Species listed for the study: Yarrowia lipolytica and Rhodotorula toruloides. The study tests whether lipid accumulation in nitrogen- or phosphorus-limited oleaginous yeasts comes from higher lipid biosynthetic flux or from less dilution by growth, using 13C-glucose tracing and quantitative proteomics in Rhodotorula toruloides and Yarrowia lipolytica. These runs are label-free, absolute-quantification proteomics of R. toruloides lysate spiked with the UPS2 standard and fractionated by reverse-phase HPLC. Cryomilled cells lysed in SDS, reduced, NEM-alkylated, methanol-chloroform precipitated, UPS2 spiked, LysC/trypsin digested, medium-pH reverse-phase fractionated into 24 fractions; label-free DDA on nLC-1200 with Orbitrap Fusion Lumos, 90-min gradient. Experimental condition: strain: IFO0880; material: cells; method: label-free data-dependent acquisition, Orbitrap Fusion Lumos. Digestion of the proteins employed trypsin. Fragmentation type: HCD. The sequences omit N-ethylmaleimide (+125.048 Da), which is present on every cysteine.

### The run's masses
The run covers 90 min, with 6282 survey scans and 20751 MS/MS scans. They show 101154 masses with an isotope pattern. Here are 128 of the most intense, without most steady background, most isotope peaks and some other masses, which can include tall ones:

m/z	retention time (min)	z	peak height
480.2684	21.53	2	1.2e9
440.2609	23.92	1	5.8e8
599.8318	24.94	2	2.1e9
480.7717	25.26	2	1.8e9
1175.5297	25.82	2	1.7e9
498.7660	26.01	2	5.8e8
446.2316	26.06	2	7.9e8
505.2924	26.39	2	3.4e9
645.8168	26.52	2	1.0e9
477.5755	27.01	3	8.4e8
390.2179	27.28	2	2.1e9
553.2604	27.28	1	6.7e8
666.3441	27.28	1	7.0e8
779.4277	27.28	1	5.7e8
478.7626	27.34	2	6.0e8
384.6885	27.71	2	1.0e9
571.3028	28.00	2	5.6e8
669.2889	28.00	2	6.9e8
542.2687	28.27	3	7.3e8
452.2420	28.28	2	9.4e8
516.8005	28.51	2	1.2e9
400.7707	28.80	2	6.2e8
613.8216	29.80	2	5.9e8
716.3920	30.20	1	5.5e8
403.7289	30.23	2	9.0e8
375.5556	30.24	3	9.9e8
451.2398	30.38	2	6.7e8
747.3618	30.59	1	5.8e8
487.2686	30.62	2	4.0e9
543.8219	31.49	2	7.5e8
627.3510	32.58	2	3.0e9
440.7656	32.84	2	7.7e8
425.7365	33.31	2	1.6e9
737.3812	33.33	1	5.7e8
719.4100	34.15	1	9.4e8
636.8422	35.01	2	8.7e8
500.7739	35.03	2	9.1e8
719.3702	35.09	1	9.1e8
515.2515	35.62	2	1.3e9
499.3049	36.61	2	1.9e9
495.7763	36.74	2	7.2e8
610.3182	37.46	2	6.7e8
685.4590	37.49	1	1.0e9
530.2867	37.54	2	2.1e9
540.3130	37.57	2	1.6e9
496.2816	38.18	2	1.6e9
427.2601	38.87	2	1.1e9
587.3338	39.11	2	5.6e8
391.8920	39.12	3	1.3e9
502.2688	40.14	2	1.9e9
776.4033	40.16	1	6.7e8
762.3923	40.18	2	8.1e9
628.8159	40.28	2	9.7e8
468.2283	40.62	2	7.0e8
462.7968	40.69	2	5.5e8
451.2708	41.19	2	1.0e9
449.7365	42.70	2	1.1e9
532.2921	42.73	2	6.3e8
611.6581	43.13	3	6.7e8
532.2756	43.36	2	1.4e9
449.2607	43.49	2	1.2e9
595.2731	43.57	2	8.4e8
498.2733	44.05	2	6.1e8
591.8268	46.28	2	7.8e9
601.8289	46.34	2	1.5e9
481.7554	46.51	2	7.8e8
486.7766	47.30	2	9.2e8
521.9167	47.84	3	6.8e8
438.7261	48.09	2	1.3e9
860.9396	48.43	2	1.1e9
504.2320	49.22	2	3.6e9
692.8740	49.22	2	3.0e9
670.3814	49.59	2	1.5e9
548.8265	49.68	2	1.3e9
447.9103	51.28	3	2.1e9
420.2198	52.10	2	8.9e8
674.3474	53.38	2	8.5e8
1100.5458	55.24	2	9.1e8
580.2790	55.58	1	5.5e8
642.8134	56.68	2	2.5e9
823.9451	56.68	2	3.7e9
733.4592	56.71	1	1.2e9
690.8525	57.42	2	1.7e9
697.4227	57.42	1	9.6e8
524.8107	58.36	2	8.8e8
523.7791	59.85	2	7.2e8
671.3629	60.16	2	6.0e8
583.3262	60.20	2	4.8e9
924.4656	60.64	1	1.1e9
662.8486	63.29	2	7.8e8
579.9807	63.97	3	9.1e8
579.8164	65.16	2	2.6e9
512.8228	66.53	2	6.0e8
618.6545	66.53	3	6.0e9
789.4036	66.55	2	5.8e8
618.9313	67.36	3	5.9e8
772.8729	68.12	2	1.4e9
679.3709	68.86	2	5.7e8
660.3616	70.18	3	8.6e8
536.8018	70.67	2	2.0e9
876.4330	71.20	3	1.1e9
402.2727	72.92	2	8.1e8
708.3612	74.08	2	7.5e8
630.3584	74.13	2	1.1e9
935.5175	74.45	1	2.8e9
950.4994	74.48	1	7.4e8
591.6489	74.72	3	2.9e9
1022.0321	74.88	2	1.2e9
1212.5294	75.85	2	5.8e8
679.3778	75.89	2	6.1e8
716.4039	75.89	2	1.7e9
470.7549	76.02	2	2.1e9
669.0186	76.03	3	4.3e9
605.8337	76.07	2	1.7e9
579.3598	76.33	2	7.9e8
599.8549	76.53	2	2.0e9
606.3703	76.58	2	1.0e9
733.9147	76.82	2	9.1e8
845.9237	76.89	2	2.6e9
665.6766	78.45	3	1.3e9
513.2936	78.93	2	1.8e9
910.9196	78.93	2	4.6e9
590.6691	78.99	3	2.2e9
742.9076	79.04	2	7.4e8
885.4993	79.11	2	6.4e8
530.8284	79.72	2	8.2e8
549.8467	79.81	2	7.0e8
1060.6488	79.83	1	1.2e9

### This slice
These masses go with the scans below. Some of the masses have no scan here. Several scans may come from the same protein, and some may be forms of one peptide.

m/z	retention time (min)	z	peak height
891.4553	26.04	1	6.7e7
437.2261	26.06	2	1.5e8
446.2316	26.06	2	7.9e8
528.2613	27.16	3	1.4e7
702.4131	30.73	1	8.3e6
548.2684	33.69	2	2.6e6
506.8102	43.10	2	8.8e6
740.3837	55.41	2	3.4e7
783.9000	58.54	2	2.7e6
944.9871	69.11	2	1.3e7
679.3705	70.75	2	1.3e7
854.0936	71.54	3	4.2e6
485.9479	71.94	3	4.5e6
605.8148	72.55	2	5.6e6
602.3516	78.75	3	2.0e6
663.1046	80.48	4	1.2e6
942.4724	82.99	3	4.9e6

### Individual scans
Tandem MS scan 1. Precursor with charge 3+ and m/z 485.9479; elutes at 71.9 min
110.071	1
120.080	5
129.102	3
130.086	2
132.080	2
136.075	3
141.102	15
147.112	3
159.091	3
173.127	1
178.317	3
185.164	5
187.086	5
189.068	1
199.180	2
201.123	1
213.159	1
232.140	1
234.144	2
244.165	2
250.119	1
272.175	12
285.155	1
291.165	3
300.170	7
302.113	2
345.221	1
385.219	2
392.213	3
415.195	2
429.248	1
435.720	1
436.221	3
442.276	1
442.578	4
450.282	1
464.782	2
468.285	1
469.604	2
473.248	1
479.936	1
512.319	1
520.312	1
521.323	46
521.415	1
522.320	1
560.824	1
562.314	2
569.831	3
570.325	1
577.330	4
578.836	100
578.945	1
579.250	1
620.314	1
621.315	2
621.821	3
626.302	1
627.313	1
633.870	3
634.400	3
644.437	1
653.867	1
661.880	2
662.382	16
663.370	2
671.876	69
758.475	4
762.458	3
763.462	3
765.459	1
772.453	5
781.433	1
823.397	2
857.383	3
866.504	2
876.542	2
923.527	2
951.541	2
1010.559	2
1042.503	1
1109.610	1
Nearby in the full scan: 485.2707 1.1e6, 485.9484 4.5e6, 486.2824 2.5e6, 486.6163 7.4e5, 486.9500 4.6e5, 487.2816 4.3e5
Proposed sequence: LWDLRPLGLTGSK (99%)
Assignments:
ion	m/z
y1-H2O	129.10
y1-NH3	130.09
y1	147.11
W immonium	159.09
y2	234.14
a2	272.18
y3	291.17
b2	300.17
internal-WD	302.11
internal-DLR	385.22
y4	392.21
b3	415.20
y9^2	464.78
y10-H2O^2	512.32
y10^2	521.32
y6	562.31
y11-H2O^2	569.83
y11-NH3^2	570.33
y11^2	578.84
y12-NH3^2	663.37
y12^2	671.88
y8	772.45
b6	781.43
b8	951.54

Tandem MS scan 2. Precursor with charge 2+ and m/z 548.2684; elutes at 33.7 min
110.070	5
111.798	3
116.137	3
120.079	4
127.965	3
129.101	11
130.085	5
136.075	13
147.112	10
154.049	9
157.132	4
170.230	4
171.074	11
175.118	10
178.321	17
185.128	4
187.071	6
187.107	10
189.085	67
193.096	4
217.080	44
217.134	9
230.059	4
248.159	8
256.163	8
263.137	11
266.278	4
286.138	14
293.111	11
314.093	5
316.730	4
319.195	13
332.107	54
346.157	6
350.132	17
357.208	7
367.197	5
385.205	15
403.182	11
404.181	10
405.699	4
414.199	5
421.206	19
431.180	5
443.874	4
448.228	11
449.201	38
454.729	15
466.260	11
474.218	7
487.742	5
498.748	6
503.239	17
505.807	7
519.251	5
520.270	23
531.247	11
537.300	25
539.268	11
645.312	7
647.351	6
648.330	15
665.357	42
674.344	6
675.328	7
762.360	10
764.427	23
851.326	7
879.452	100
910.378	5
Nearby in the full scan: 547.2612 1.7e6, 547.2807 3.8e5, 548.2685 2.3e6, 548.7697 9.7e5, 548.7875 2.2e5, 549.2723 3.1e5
Proposed sequence: SEDVQAFATK (99%)
Assignments:
ion	m/z
F immonium	120.08
y1-H2O	129.10
y1-NH3	130.09
y1	147.11
a2	189.09
b2	217.08
y2	248.16
b3-H2O	314.09
y3	319.20
b3	332.11
a4	403.18
internal-DVQA	414.20
b4	431.18
y4	466.26
y5-NH3	520.27
y5	537.30
y6-H2O	647.35
y6-NH3	648.33
y6	665.36
y7	764.43
y8	879.45

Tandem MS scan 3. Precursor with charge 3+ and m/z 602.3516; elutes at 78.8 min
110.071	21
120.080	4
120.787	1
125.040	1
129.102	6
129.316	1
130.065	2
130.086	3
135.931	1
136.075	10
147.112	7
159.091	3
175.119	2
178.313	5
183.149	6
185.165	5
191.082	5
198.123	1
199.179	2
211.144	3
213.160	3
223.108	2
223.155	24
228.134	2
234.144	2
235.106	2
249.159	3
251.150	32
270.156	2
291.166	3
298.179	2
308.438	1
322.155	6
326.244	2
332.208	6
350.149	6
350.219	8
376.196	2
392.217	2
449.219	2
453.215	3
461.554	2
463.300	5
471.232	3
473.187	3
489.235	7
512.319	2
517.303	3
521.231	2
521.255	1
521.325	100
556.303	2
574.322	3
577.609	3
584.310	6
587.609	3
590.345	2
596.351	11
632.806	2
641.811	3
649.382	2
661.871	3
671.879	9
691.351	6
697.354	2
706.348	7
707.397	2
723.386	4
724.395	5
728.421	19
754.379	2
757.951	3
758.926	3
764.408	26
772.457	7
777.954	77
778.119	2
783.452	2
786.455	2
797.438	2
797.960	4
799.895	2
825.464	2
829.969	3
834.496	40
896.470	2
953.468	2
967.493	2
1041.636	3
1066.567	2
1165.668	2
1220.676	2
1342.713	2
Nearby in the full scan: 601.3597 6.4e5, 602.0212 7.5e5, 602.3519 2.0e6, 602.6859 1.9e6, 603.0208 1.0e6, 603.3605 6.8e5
Relative to scan 1, this peptide measures about 349.21 Da heavier. Shared peaks include scan 1's y1, y2, y3, y4, y8, y10^2 and y12^2. Moved by the same mass: scan 1's b2 to 649.38 (b5 here), b3 to 764.41 (b6 here).
Proposed sequence: HLVLWDLRPLGLTGSK (99%)
Assignments:
ion	m/z
H immonium	110.07
y1-H2O	129.10
y1-NH3	130.09
y1	147.11
W immonium	159.09
internal-PL-CO	183.15
internal-LV-CO	185.17
internal-PL	211.14
internal-LV	213.16
a2	223.16
y2	234.14
b2	251.15
y3	291.17
internal-LVL	326.24
b3-H2O	332.21
b3	350.22
y4	392.22
b4	463.30
y10-H2O^2	512.32
b8^2	517.30
y10^2	521.33
precursor-H2O^3	596.35
b5	649.38
y12^2	671.88
y13^2	728.42
b13^2	757.95
b6	764.41
y8	772.46
y14^2	777.95
b14^2	786.46
b15^2	829.97
y15^2	834.50
y10	1041.64

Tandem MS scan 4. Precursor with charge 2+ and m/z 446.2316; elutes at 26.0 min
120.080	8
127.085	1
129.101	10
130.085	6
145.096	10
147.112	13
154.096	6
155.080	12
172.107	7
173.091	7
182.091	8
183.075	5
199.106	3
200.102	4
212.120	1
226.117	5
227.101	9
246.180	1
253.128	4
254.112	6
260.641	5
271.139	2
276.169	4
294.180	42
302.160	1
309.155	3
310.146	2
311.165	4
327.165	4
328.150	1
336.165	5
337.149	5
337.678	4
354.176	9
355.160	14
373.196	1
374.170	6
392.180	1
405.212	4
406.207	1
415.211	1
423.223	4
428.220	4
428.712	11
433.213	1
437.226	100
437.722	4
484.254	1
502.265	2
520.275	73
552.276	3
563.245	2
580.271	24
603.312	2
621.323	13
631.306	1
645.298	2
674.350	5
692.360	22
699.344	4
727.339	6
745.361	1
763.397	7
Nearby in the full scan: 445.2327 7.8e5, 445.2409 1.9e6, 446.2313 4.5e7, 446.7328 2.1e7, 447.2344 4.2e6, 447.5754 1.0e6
Proposed sequence: QAATPEFK (99%)
Assignments:
ion	m/z
F immonium	120.08
y1-H2O	129.10
y1-NH3	130.09
internal-AT-CO	145.10
y1	147.11
internal-AT-H2O	155.08
a2	172.11
internal-AT	173.09
b2-H2O	182.09
b2-NH3	183.08
internal-TP	199.11
b2	200.10
internal-PE	227.10
b3-H2O	253.13
b3-NH3	254.11
y4^2	260.64
b3	271.14
y2-H2O	276.17
y2	294.18
y5-H2O^2	302.16
y5^2	311.17
internal-TPE	328.15
y6-H2O^2	337.68
b4-H2O	354.18
b4-NH3	355.16
y7-H2O^2	373.20
internal-PEF	374.17
y3-H2O	405.21
y3	423.22
precursor-H2O^2	437.23
precursor-NH3^2	437.72
y4-H2O	502.27
y4	520.28
b6-H2O	580.27
y5-H2O	603.31
y5	621.32
y6-H2O	674.35
y6	692.36
b7-H2O	727.34
y7	763.40

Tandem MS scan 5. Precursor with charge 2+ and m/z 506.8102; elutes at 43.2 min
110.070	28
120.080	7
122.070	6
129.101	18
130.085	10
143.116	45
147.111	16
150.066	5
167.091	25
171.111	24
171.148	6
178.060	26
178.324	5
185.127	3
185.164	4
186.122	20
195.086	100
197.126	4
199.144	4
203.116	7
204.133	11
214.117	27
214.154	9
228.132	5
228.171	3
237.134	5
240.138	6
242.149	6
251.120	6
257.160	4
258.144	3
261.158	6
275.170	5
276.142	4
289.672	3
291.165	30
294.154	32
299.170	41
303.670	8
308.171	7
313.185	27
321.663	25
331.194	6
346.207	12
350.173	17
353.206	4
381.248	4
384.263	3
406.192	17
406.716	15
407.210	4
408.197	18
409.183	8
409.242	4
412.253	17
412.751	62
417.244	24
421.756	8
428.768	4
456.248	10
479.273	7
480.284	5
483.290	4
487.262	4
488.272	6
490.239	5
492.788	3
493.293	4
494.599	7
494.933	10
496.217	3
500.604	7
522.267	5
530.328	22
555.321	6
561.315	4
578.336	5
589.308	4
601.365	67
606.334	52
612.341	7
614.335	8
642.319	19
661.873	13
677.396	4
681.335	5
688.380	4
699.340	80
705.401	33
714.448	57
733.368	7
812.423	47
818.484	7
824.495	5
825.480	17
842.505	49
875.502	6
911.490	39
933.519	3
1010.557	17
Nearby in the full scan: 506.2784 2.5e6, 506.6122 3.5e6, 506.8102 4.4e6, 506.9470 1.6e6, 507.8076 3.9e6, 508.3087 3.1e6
Proposed sequence: AVQIALAAQK (99%)
Assignments:
ion	m/z
y1-H2O	129.10
y1-NH3	130.09
a2	143.12
y1	147.11
b2	171.11
y2-H2O	257.16
y2-NH3	258.14
y2	275.17
b3	299.17
internal-QIA	313.19
y3	346.21
b4	412.25
y4	417.24
y8^2	421.76
b5	483.29
y5	530.33
y6	601.37
y7	714.45
y8-NH3	825.48
y8	842.51
Likely interfering peptide: GHVNVVVIGHVDSGK (3+, m/z 506.28): b2 195.09, y2 204.13, y3 291.17, b3 294.15, y4 406.19, b4 408.20, b6 606.33, y6 642.32, y7 699.34, b7 705.40, y8 812.42, b8 818.48, b9 875.50, y9 911.49, y10 1010.56

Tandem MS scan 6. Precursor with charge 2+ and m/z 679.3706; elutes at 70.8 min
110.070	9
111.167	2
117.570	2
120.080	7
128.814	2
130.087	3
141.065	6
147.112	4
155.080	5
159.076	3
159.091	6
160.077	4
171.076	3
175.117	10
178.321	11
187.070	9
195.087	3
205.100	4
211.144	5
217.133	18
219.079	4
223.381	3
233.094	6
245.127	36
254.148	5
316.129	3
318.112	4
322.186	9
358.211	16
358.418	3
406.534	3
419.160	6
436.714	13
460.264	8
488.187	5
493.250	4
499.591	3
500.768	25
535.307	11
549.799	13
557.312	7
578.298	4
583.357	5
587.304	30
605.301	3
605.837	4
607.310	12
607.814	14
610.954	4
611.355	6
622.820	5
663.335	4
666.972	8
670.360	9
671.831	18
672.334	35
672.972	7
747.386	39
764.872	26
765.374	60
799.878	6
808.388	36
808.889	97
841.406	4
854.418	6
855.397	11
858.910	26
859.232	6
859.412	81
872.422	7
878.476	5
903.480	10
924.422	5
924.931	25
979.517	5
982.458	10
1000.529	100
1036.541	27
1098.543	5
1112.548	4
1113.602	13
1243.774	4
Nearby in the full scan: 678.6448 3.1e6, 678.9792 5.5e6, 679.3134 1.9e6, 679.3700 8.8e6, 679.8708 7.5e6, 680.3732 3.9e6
Proposed sequence: FPLPGVPDSSTIK (99%)
Assignments:
ion	m/z
F immonium	120.08
y1-NH3	130.09
y1	147.11
a2	217.13
b2	245.13
internal-PGV	254.15
b3	358.21
y10^2	500.77
y5	535.31
y11^2	557.31
a6	583.36
y12^2	605.84
b6	611.36
precursor-H2O^2	670.36
y7	747.39
y9	903.48
y10	1000.53
b11	1098.54
y11	1113.60
Likely interfering peptide: ADMTSWEDIIPAEDRER (3+, m/z 678.65): y1 175.12, b2 187.07, b3 318.11, b4 419.16, y3 460.26, y7 872.42

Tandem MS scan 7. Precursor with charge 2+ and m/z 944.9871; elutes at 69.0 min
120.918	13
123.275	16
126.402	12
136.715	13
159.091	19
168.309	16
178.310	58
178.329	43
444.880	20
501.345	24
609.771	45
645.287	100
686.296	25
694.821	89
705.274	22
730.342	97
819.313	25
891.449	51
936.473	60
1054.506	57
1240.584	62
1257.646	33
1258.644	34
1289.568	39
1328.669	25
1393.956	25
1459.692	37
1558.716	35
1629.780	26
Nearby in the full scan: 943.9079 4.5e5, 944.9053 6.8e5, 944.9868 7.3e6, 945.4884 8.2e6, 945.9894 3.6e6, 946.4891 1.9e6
Proposed sequence: CQGGPHNNTIAAVAVALK (85%)
Assignments:
ion	m/z
y5	501.35
b11^2	609.77
b12^2	645.29
b13-NH3^2	686.30
b13^2	694.82
b6	705.27
b14^2	730.34
b7	819.31
precursor-NH3^2	936.47
b12	1289.57
b14	1459.69
b15	1558.72
b16	1629.78

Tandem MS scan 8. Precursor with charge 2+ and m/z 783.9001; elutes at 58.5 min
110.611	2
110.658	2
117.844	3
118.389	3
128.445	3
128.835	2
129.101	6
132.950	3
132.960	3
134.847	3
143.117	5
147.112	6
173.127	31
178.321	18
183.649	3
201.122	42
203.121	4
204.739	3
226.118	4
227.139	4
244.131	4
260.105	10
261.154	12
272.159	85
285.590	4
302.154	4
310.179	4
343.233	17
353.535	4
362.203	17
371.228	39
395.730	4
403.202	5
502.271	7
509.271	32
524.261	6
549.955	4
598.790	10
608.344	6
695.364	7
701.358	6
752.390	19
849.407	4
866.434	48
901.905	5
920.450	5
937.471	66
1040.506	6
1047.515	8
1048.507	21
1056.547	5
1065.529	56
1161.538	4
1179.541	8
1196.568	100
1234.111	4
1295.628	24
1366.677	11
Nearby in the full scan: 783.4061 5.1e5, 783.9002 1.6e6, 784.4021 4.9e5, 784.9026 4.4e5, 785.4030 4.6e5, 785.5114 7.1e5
Proposed sequence: SLAVMQANGSVFTNK (99%)
Assignments:
ion	m/z
y1-H2O	129.10
y1	147.11
a2	173.13
b2	201.12
y2-NH3	244.13
internal-MQ	260.11
y2	261.15
b3	272.16
internal-AVM	302.15
a4	343.23
y3	362.20
b4	371.23
b5	502.27
y4	509.27
y10-H2O^2	524.26
y11^2	598.79
y5	608.34
y6	695.36
b7	701.36
y7	752.39
y8-NH3	849.41
y8	866.43
y9-NH3	920.45
y9	937.47
b11-H2O	1040.51
y10-H2O	1047.52
y10-NH3	1048.51
y10	1065.53
y11-NH3	1179.54
y11	1196.57
y12	1295.63
y13	1366.68

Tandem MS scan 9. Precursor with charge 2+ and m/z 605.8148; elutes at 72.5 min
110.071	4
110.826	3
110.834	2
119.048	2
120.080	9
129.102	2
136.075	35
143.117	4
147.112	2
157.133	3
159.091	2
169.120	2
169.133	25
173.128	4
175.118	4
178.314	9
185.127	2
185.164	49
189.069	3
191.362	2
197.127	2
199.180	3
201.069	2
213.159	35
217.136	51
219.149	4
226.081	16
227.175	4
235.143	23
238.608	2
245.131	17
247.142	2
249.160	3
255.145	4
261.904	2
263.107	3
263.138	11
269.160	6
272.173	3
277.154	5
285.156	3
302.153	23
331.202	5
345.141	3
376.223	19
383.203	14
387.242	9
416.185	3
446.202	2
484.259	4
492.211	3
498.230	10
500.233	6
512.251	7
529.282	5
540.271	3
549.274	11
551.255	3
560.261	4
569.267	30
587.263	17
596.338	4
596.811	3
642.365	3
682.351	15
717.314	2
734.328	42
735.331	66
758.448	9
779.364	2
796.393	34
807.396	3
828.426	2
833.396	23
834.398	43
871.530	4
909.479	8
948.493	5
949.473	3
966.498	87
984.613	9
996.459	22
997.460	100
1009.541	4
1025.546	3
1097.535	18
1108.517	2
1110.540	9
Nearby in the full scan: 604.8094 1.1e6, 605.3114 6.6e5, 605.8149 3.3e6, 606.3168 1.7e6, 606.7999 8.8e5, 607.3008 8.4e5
Proposed sequence: IMGLNLADGGHL (99%)
Assignments:
ion	m/z
H immonium	110.07
a2	217.14
b2	245.13
y2	269.16
internal-GLN	285.16
b3	302.15
y4	383.20
y5	498.23
b5-NH3	512.25
b5	529.28
b11^2	540.27
y11^2	549.27
y6-H2O	551.26
y6	569.27
precursor-H2O^2	596.81
b6	642.37
y7	682.35
y8-NH3	779.36
y8	796.39
b8	828.43
y9	909.48
y10-H2O	948.49
y10-NH3	949.47
y10	966.50
y11	1097.54

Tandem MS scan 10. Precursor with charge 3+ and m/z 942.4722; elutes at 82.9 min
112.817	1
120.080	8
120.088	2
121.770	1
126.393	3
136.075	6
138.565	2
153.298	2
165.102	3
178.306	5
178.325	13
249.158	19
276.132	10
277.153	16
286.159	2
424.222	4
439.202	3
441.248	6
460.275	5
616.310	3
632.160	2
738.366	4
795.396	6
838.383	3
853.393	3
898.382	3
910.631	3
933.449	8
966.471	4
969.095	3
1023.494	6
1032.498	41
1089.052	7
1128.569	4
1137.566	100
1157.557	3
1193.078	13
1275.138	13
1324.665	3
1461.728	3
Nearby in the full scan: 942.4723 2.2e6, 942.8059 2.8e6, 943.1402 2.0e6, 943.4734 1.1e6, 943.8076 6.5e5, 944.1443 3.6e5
Proposed sequence: IYFQPLPYQVDHSTGIIDYDALEK (90%)
Assignments:
ion	m/z
F immonium	120.08
Y immonium	136.08
a2	249.16
internal-FQ	276.13
b2	277.15
b3	424.22
y4	460.28
y6	738.37
y7	853.39
y8	966.47
y18-H2O^2	1023.49
y18^2	1032.50
y19^2	1089.05
y20-H2O^2	1128.57
y20^2	1137.57
y21-NH3^2	1193.08
y22^2	1275.14
y12	1324.67
y13	1461.73

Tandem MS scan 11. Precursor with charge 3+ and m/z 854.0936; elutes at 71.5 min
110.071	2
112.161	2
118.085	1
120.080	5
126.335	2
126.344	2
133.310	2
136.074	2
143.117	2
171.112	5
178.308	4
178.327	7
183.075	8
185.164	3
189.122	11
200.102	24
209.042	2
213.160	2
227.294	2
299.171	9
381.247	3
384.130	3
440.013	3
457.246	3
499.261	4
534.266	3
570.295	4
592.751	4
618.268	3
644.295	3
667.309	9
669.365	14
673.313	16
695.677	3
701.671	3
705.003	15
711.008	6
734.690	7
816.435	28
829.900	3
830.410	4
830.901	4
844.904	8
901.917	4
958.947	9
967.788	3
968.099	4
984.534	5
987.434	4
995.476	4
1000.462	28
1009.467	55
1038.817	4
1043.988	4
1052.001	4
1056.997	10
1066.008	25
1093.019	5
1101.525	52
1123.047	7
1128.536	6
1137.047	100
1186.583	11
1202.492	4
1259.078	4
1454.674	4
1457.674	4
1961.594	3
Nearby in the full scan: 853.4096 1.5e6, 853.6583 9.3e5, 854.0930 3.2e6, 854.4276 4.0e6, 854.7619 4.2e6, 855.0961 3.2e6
Proposed sequence: RINDAVFPACQGGPHNNTIAAVAV (99%)
Assignments:
ion	m/z
H immonium	110.07
y1	118.09
F immonium	120.08
y2-H2O	171.11
y2	189.12
b8^2	457.25
b4	499.26
b5	570.30
b6	669.37
b7	816.44
b15^2	844.90
b16^2	901.92
b17^2	958.95
b9	984.53
b18-H2O^2	1000.46
b18^2	1009.47
b19-H2O^2	1057.00
b19^2	1066.01
b20-NH3^2	1093.02
b20^2	1101.53
b21-NH3^2	1128.54
b21^2	1137.05
b22^2	1186.58
b13	1454.67

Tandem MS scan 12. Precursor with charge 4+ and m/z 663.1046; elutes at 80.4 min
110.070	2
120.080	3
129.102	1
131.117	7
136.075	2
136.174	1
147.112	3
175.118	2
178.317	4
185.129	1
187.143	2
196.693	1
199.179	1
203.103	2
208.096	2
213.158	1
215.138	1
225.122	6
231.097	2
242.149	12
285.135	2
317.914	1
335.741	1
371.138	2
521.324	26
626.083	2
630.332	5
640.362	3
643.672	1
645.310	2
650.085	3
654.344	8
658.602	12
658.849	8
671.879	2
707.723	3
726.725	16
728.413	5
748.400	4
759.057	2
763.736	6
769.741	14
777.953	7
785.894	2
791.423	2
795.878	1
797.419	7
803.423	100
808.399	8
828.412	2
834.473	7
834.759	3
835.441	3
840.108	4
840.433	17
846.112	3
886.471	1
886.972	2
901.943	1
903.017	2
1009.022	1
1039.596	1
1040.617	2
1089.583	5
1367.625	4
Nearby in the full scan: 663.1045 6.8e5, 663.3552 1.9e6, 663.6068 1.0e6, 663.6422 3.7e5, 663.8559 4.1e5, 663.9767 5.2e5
Compared with scan 3, this peptide measures about 844.36 Da heavier. Recurring here: that scan's y1, y10^2, y12^2, y13^2 and y14^2.
Proposed sequence: LQTEGSDNHLVLWDLRPLGLTGSK (99%)
Assignments:
ion	m/z
H immonium	110.07
y1-H2O	129.10
y1	147.11
internal-LT-CO	187.14
internal-TE-CO	203.10
internal-LV	213.16
internal-LT	215.14
b2-NH3	225.12
internal-TE	231.10
b2	242.15
y10^2	521.32
y17^3	640.36
b12^2	654.34
precursor-H2O^4	658.60
precursor-NH3^4	658.85
y12^2	671.88
y19^3	707.72
y20^3	726.73
y13^2	728.41
y21^3	769.74
y14^2	777.95
b14-H2O^2	795.88
y22^3	803.42
y23^3	846.11
y16^2	903.02
y20^2	1089.58

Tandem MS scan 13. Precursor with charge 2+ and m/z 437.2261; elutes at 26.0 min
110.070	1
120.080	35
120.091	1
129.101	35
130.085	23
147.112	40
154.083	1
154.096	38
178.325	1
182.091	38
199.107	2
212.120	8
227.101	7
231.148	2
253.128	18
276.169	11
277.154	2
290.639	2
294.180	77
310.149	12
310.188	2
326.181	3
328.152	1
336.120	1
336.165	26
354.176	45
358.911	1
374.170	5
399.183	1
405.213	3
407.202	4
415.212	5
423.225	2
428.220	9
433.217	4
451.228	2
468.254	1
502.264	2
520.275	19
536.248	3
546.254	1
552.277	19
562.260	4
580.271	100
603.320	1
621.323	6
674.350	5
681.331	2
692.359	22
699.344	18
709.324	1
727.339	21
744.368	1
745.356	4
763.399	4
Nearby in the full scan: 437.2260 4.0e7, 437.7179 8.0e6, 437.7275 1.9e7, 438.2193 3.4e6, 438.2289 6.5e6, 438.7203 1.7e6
Proposed sequence: no peptide assigned

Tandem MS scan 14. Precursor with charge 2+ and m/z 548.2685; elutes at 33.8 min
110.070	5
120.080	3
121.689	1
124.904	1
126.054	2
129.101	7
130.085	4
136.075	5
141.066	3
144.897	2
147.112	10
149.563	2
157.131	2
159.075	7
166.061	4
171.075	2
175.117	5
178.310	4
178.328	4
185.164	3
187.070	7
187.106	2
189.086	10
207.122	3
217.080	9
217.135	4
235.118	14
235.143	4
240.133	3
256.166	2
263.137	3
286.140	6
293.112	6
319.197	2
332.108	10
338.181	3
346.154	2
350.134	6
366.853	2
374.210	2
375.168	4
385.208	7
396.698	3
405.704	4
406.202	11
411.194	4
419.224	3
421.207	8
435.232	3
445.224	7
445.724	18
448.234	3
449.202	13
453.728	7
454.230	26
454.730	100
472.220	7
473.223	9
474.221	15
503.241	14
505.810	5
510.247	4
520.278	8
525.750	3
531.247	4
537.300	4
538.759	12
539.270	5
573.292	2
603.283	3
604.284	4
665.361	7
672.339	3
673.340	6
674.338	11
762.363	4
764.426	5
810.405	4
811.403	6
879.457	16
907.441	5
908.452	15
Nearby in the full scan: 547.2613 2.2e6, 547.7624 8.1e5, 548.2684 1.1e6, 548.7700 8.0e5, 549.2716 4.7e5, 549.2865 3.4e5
The same precursor as scan 2 and at about the same time. The peaks in common include scan 2's b2, b3, y1, y3, y5, y6, y7 and y8.
Proposed sequence: SEDVQAFATK (99%)
Assignments:
ion	m/z
F immonium	120.08
y1-H2O	129.10
y1-NH3	130.09
y1	147.11
a2	189.09
b2	217.08
y3	319.20
b3	332.11
y7-NH3^2	374.21
y5-NH3	520.28
y5	537.30
precursor-H2O^2	539.27
y6	665.36
y7	764.43
y8	879.46

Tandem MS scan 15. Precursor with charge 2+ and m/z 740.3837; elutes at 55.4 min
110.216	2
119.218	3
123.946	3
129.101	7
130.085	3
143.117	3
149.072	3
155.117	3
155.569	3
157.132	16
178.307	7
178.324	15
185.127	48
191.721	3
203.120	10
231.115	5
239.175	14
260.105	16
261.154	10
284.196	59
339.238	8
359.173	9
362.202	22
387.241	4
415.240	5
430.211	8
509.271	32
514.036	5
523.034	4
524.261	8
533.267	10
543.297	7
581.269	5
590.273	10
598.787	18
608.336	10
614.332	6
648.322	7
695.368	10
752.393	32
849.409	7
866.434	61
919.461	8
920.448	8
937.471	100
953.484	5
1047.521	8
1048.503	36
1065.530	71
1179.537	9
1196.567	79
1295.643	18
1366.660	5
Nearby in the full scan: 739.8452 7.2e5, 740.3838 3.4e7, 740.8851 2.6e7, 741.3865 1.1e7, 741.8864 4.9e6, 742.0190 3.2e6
Against scan 8, the neutral mass is about 87.03 Da lighter. The peaks in common include that scan's y7, y8, y9, y10, y11, y11^2, y12 and y13. Shifted by that mass: that scan's b3 to 185.13 (b2 here), b4 to 284.20 (b3 here), b5 to 415.24 (b4 here), b7 to 614.33 (b6 here).
Proposed sequence: LAVMQANGSVFTNK (99%)
Assignments:
ion	m/z
y1-H2O	129.10
y1-NH3	130.09
a2	157.13
b2	185.13
internal-VM-CO	203.12
internal-VM	231.12
internal-MQ	260.11
y2	261.15
b3	284.20
internal-VMQ	359.17
y3	362.20
a4	387.24
b4	415.24
internal-AVMQ	430.21
y4	509.27
y10-H2O^2	524.26
y10^2	533.27
b5	543.30
y11-NH3^2	590.27
y11^2	598.79
y5	608.34
b6	614.33
y12^2	648.32
y6	695.37
y7	752.39
y8-NH3	849.41
y8	866.43
y9-H2O	919.46
y9-NH3	920.45
y9	937.47
b10-H2O	953.48
y10-H2O	1047.52
y10-NH3	1048.50
y10	1065.53
y11-NH3	1179.54
y11	1196.57
y12	1295.64
y13	1366.66

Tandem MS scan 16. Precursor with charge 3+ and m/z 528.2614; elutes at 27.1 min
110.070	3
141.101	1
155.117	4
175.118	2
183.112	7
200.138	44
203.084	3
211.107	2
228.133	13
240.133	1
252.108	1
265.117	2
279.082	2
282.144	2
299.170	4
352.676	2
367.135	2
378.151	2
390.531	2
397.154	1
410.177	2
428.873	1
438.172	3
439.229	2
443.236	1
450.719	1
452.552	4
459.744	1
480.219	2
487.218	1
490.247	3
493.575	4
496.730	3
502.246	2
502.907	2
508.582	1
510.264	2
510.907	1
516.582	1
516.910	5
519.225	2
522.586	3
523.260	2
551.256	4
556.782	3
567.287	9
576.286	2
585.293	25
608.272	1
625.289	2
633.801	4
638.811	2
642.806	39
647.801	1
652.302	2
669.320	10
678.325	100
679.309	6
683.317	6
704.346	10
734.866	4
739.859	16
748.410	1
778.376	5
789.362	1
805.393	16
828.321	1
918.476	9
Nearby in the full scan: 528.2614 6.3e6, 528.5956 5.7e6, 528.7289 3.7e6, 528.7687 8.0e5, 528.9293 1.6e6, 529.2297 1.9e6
Proposed sequence: NLADGGHLTHGAYTR (99%)
Assignments:
ion	m/z
H immonium	110.07
y1	175.12
a2	200.14
b2-NH3	211.11
b2	228.13
internal-GGH	252.11
internal-YT	265.12
b3-NH3	282.14
b3	299.17
y6^2	352.68
internal-DGGH	367.14
y12^3	428.87
y3	439.23
y13^3	452.55
y8^2	459.74
y14^3	490.25
y4	510.26
precursor-NH3^3	522.59
y10^2	556.78
y5	567.29
y11-H2O^2	576.29
y11^2	585.29
y12-H2O^2	633.80
y12^2	642.81
y13-H2O^2	669.32
y13^2	678.33
y6	704.35
y14^2	734.87
b8	778.38
y7	805.39
y8	918.48

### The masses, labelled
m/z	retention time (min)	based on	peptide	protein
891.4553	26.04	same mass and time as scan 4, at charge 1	QAATPEFK	glycine hydroxymethyltransferase (A0A0K3CKY5)
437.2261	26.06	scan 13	unassigned	-
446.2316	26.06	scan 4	QAATPEFK	glycine hydroxymethyltransferase (A0A0K3CKY5)
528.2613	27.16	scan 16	NLADGGHLTHGAYTR	glycine hydroxymethyltransferase (A0A0K3CKY5)
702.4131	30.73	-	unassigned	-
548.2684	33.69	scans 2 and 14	SEDVQAFATK	glycine hydroxymethyltransferase (A0A0K3CKY5)
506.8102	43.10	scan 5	AVQIALAAQK	glycine hydroxymethyltransferase (A0A0K3CKY5)
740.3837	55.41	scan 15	LAVMQANGSVFTNK	glycine hydroxymethyltransferase (A0A0K3CKY5)
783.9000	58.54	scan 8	SLAVMQANGSVFTNK	glycine hydroxymethyltransferase (A0A0K3CKY5)
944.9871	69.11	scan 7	CQGGPHNNTIAAVAVALK	glycine hydroxymethyltransferase (A0A0K3CKY5)
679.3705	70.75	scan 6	FPLPGVPDSSTIK	glycine hydroxymethyltransferase (A0A0K3CKY5)
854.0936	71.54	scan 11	RINDAVFPACQGGPHNNTIAAVAV	glycine hydroxymethyltransferase (A0A0K3CKY5)
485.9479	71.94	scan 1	LWDLRPLGLTGSK	glycine hydroxymethyltransferase (A0A0K3CKY5)
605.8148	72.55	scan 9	IMGLNLADGGHL	glycine hydroxymethyltransferase (A0A0K3CKY5)
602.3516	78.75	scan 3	HLVLWDLRPLGLTGSK	glycine hydroxymethyltransferase (A0A0K3CKY5)
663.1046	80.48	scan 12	LQTEGSDNHLVLWDLRPLGLTGSK	glycine hydroxymethyltransferase (A0A0K3CKY5)
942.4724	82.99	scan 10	IYFQPLPYQVDHSTGIIDYDALEK	glycine hydroxymethyltransferase (A0A0K3CKY5)

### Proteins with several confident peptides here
- Scans 1, 2, 3, 4, 5, 6, 7, 8, 9, 10, 11, 12, 14, 15 and 16: 14 peptides of glycine hydroxymethyltransferase (FGENESH: predicted gene_10.321, A0A0K3CKY5). These scans cover residues 50-64, 130-148, 157-180, 272-306, 330-353, 409-418 and 446-468 of its 471 residues.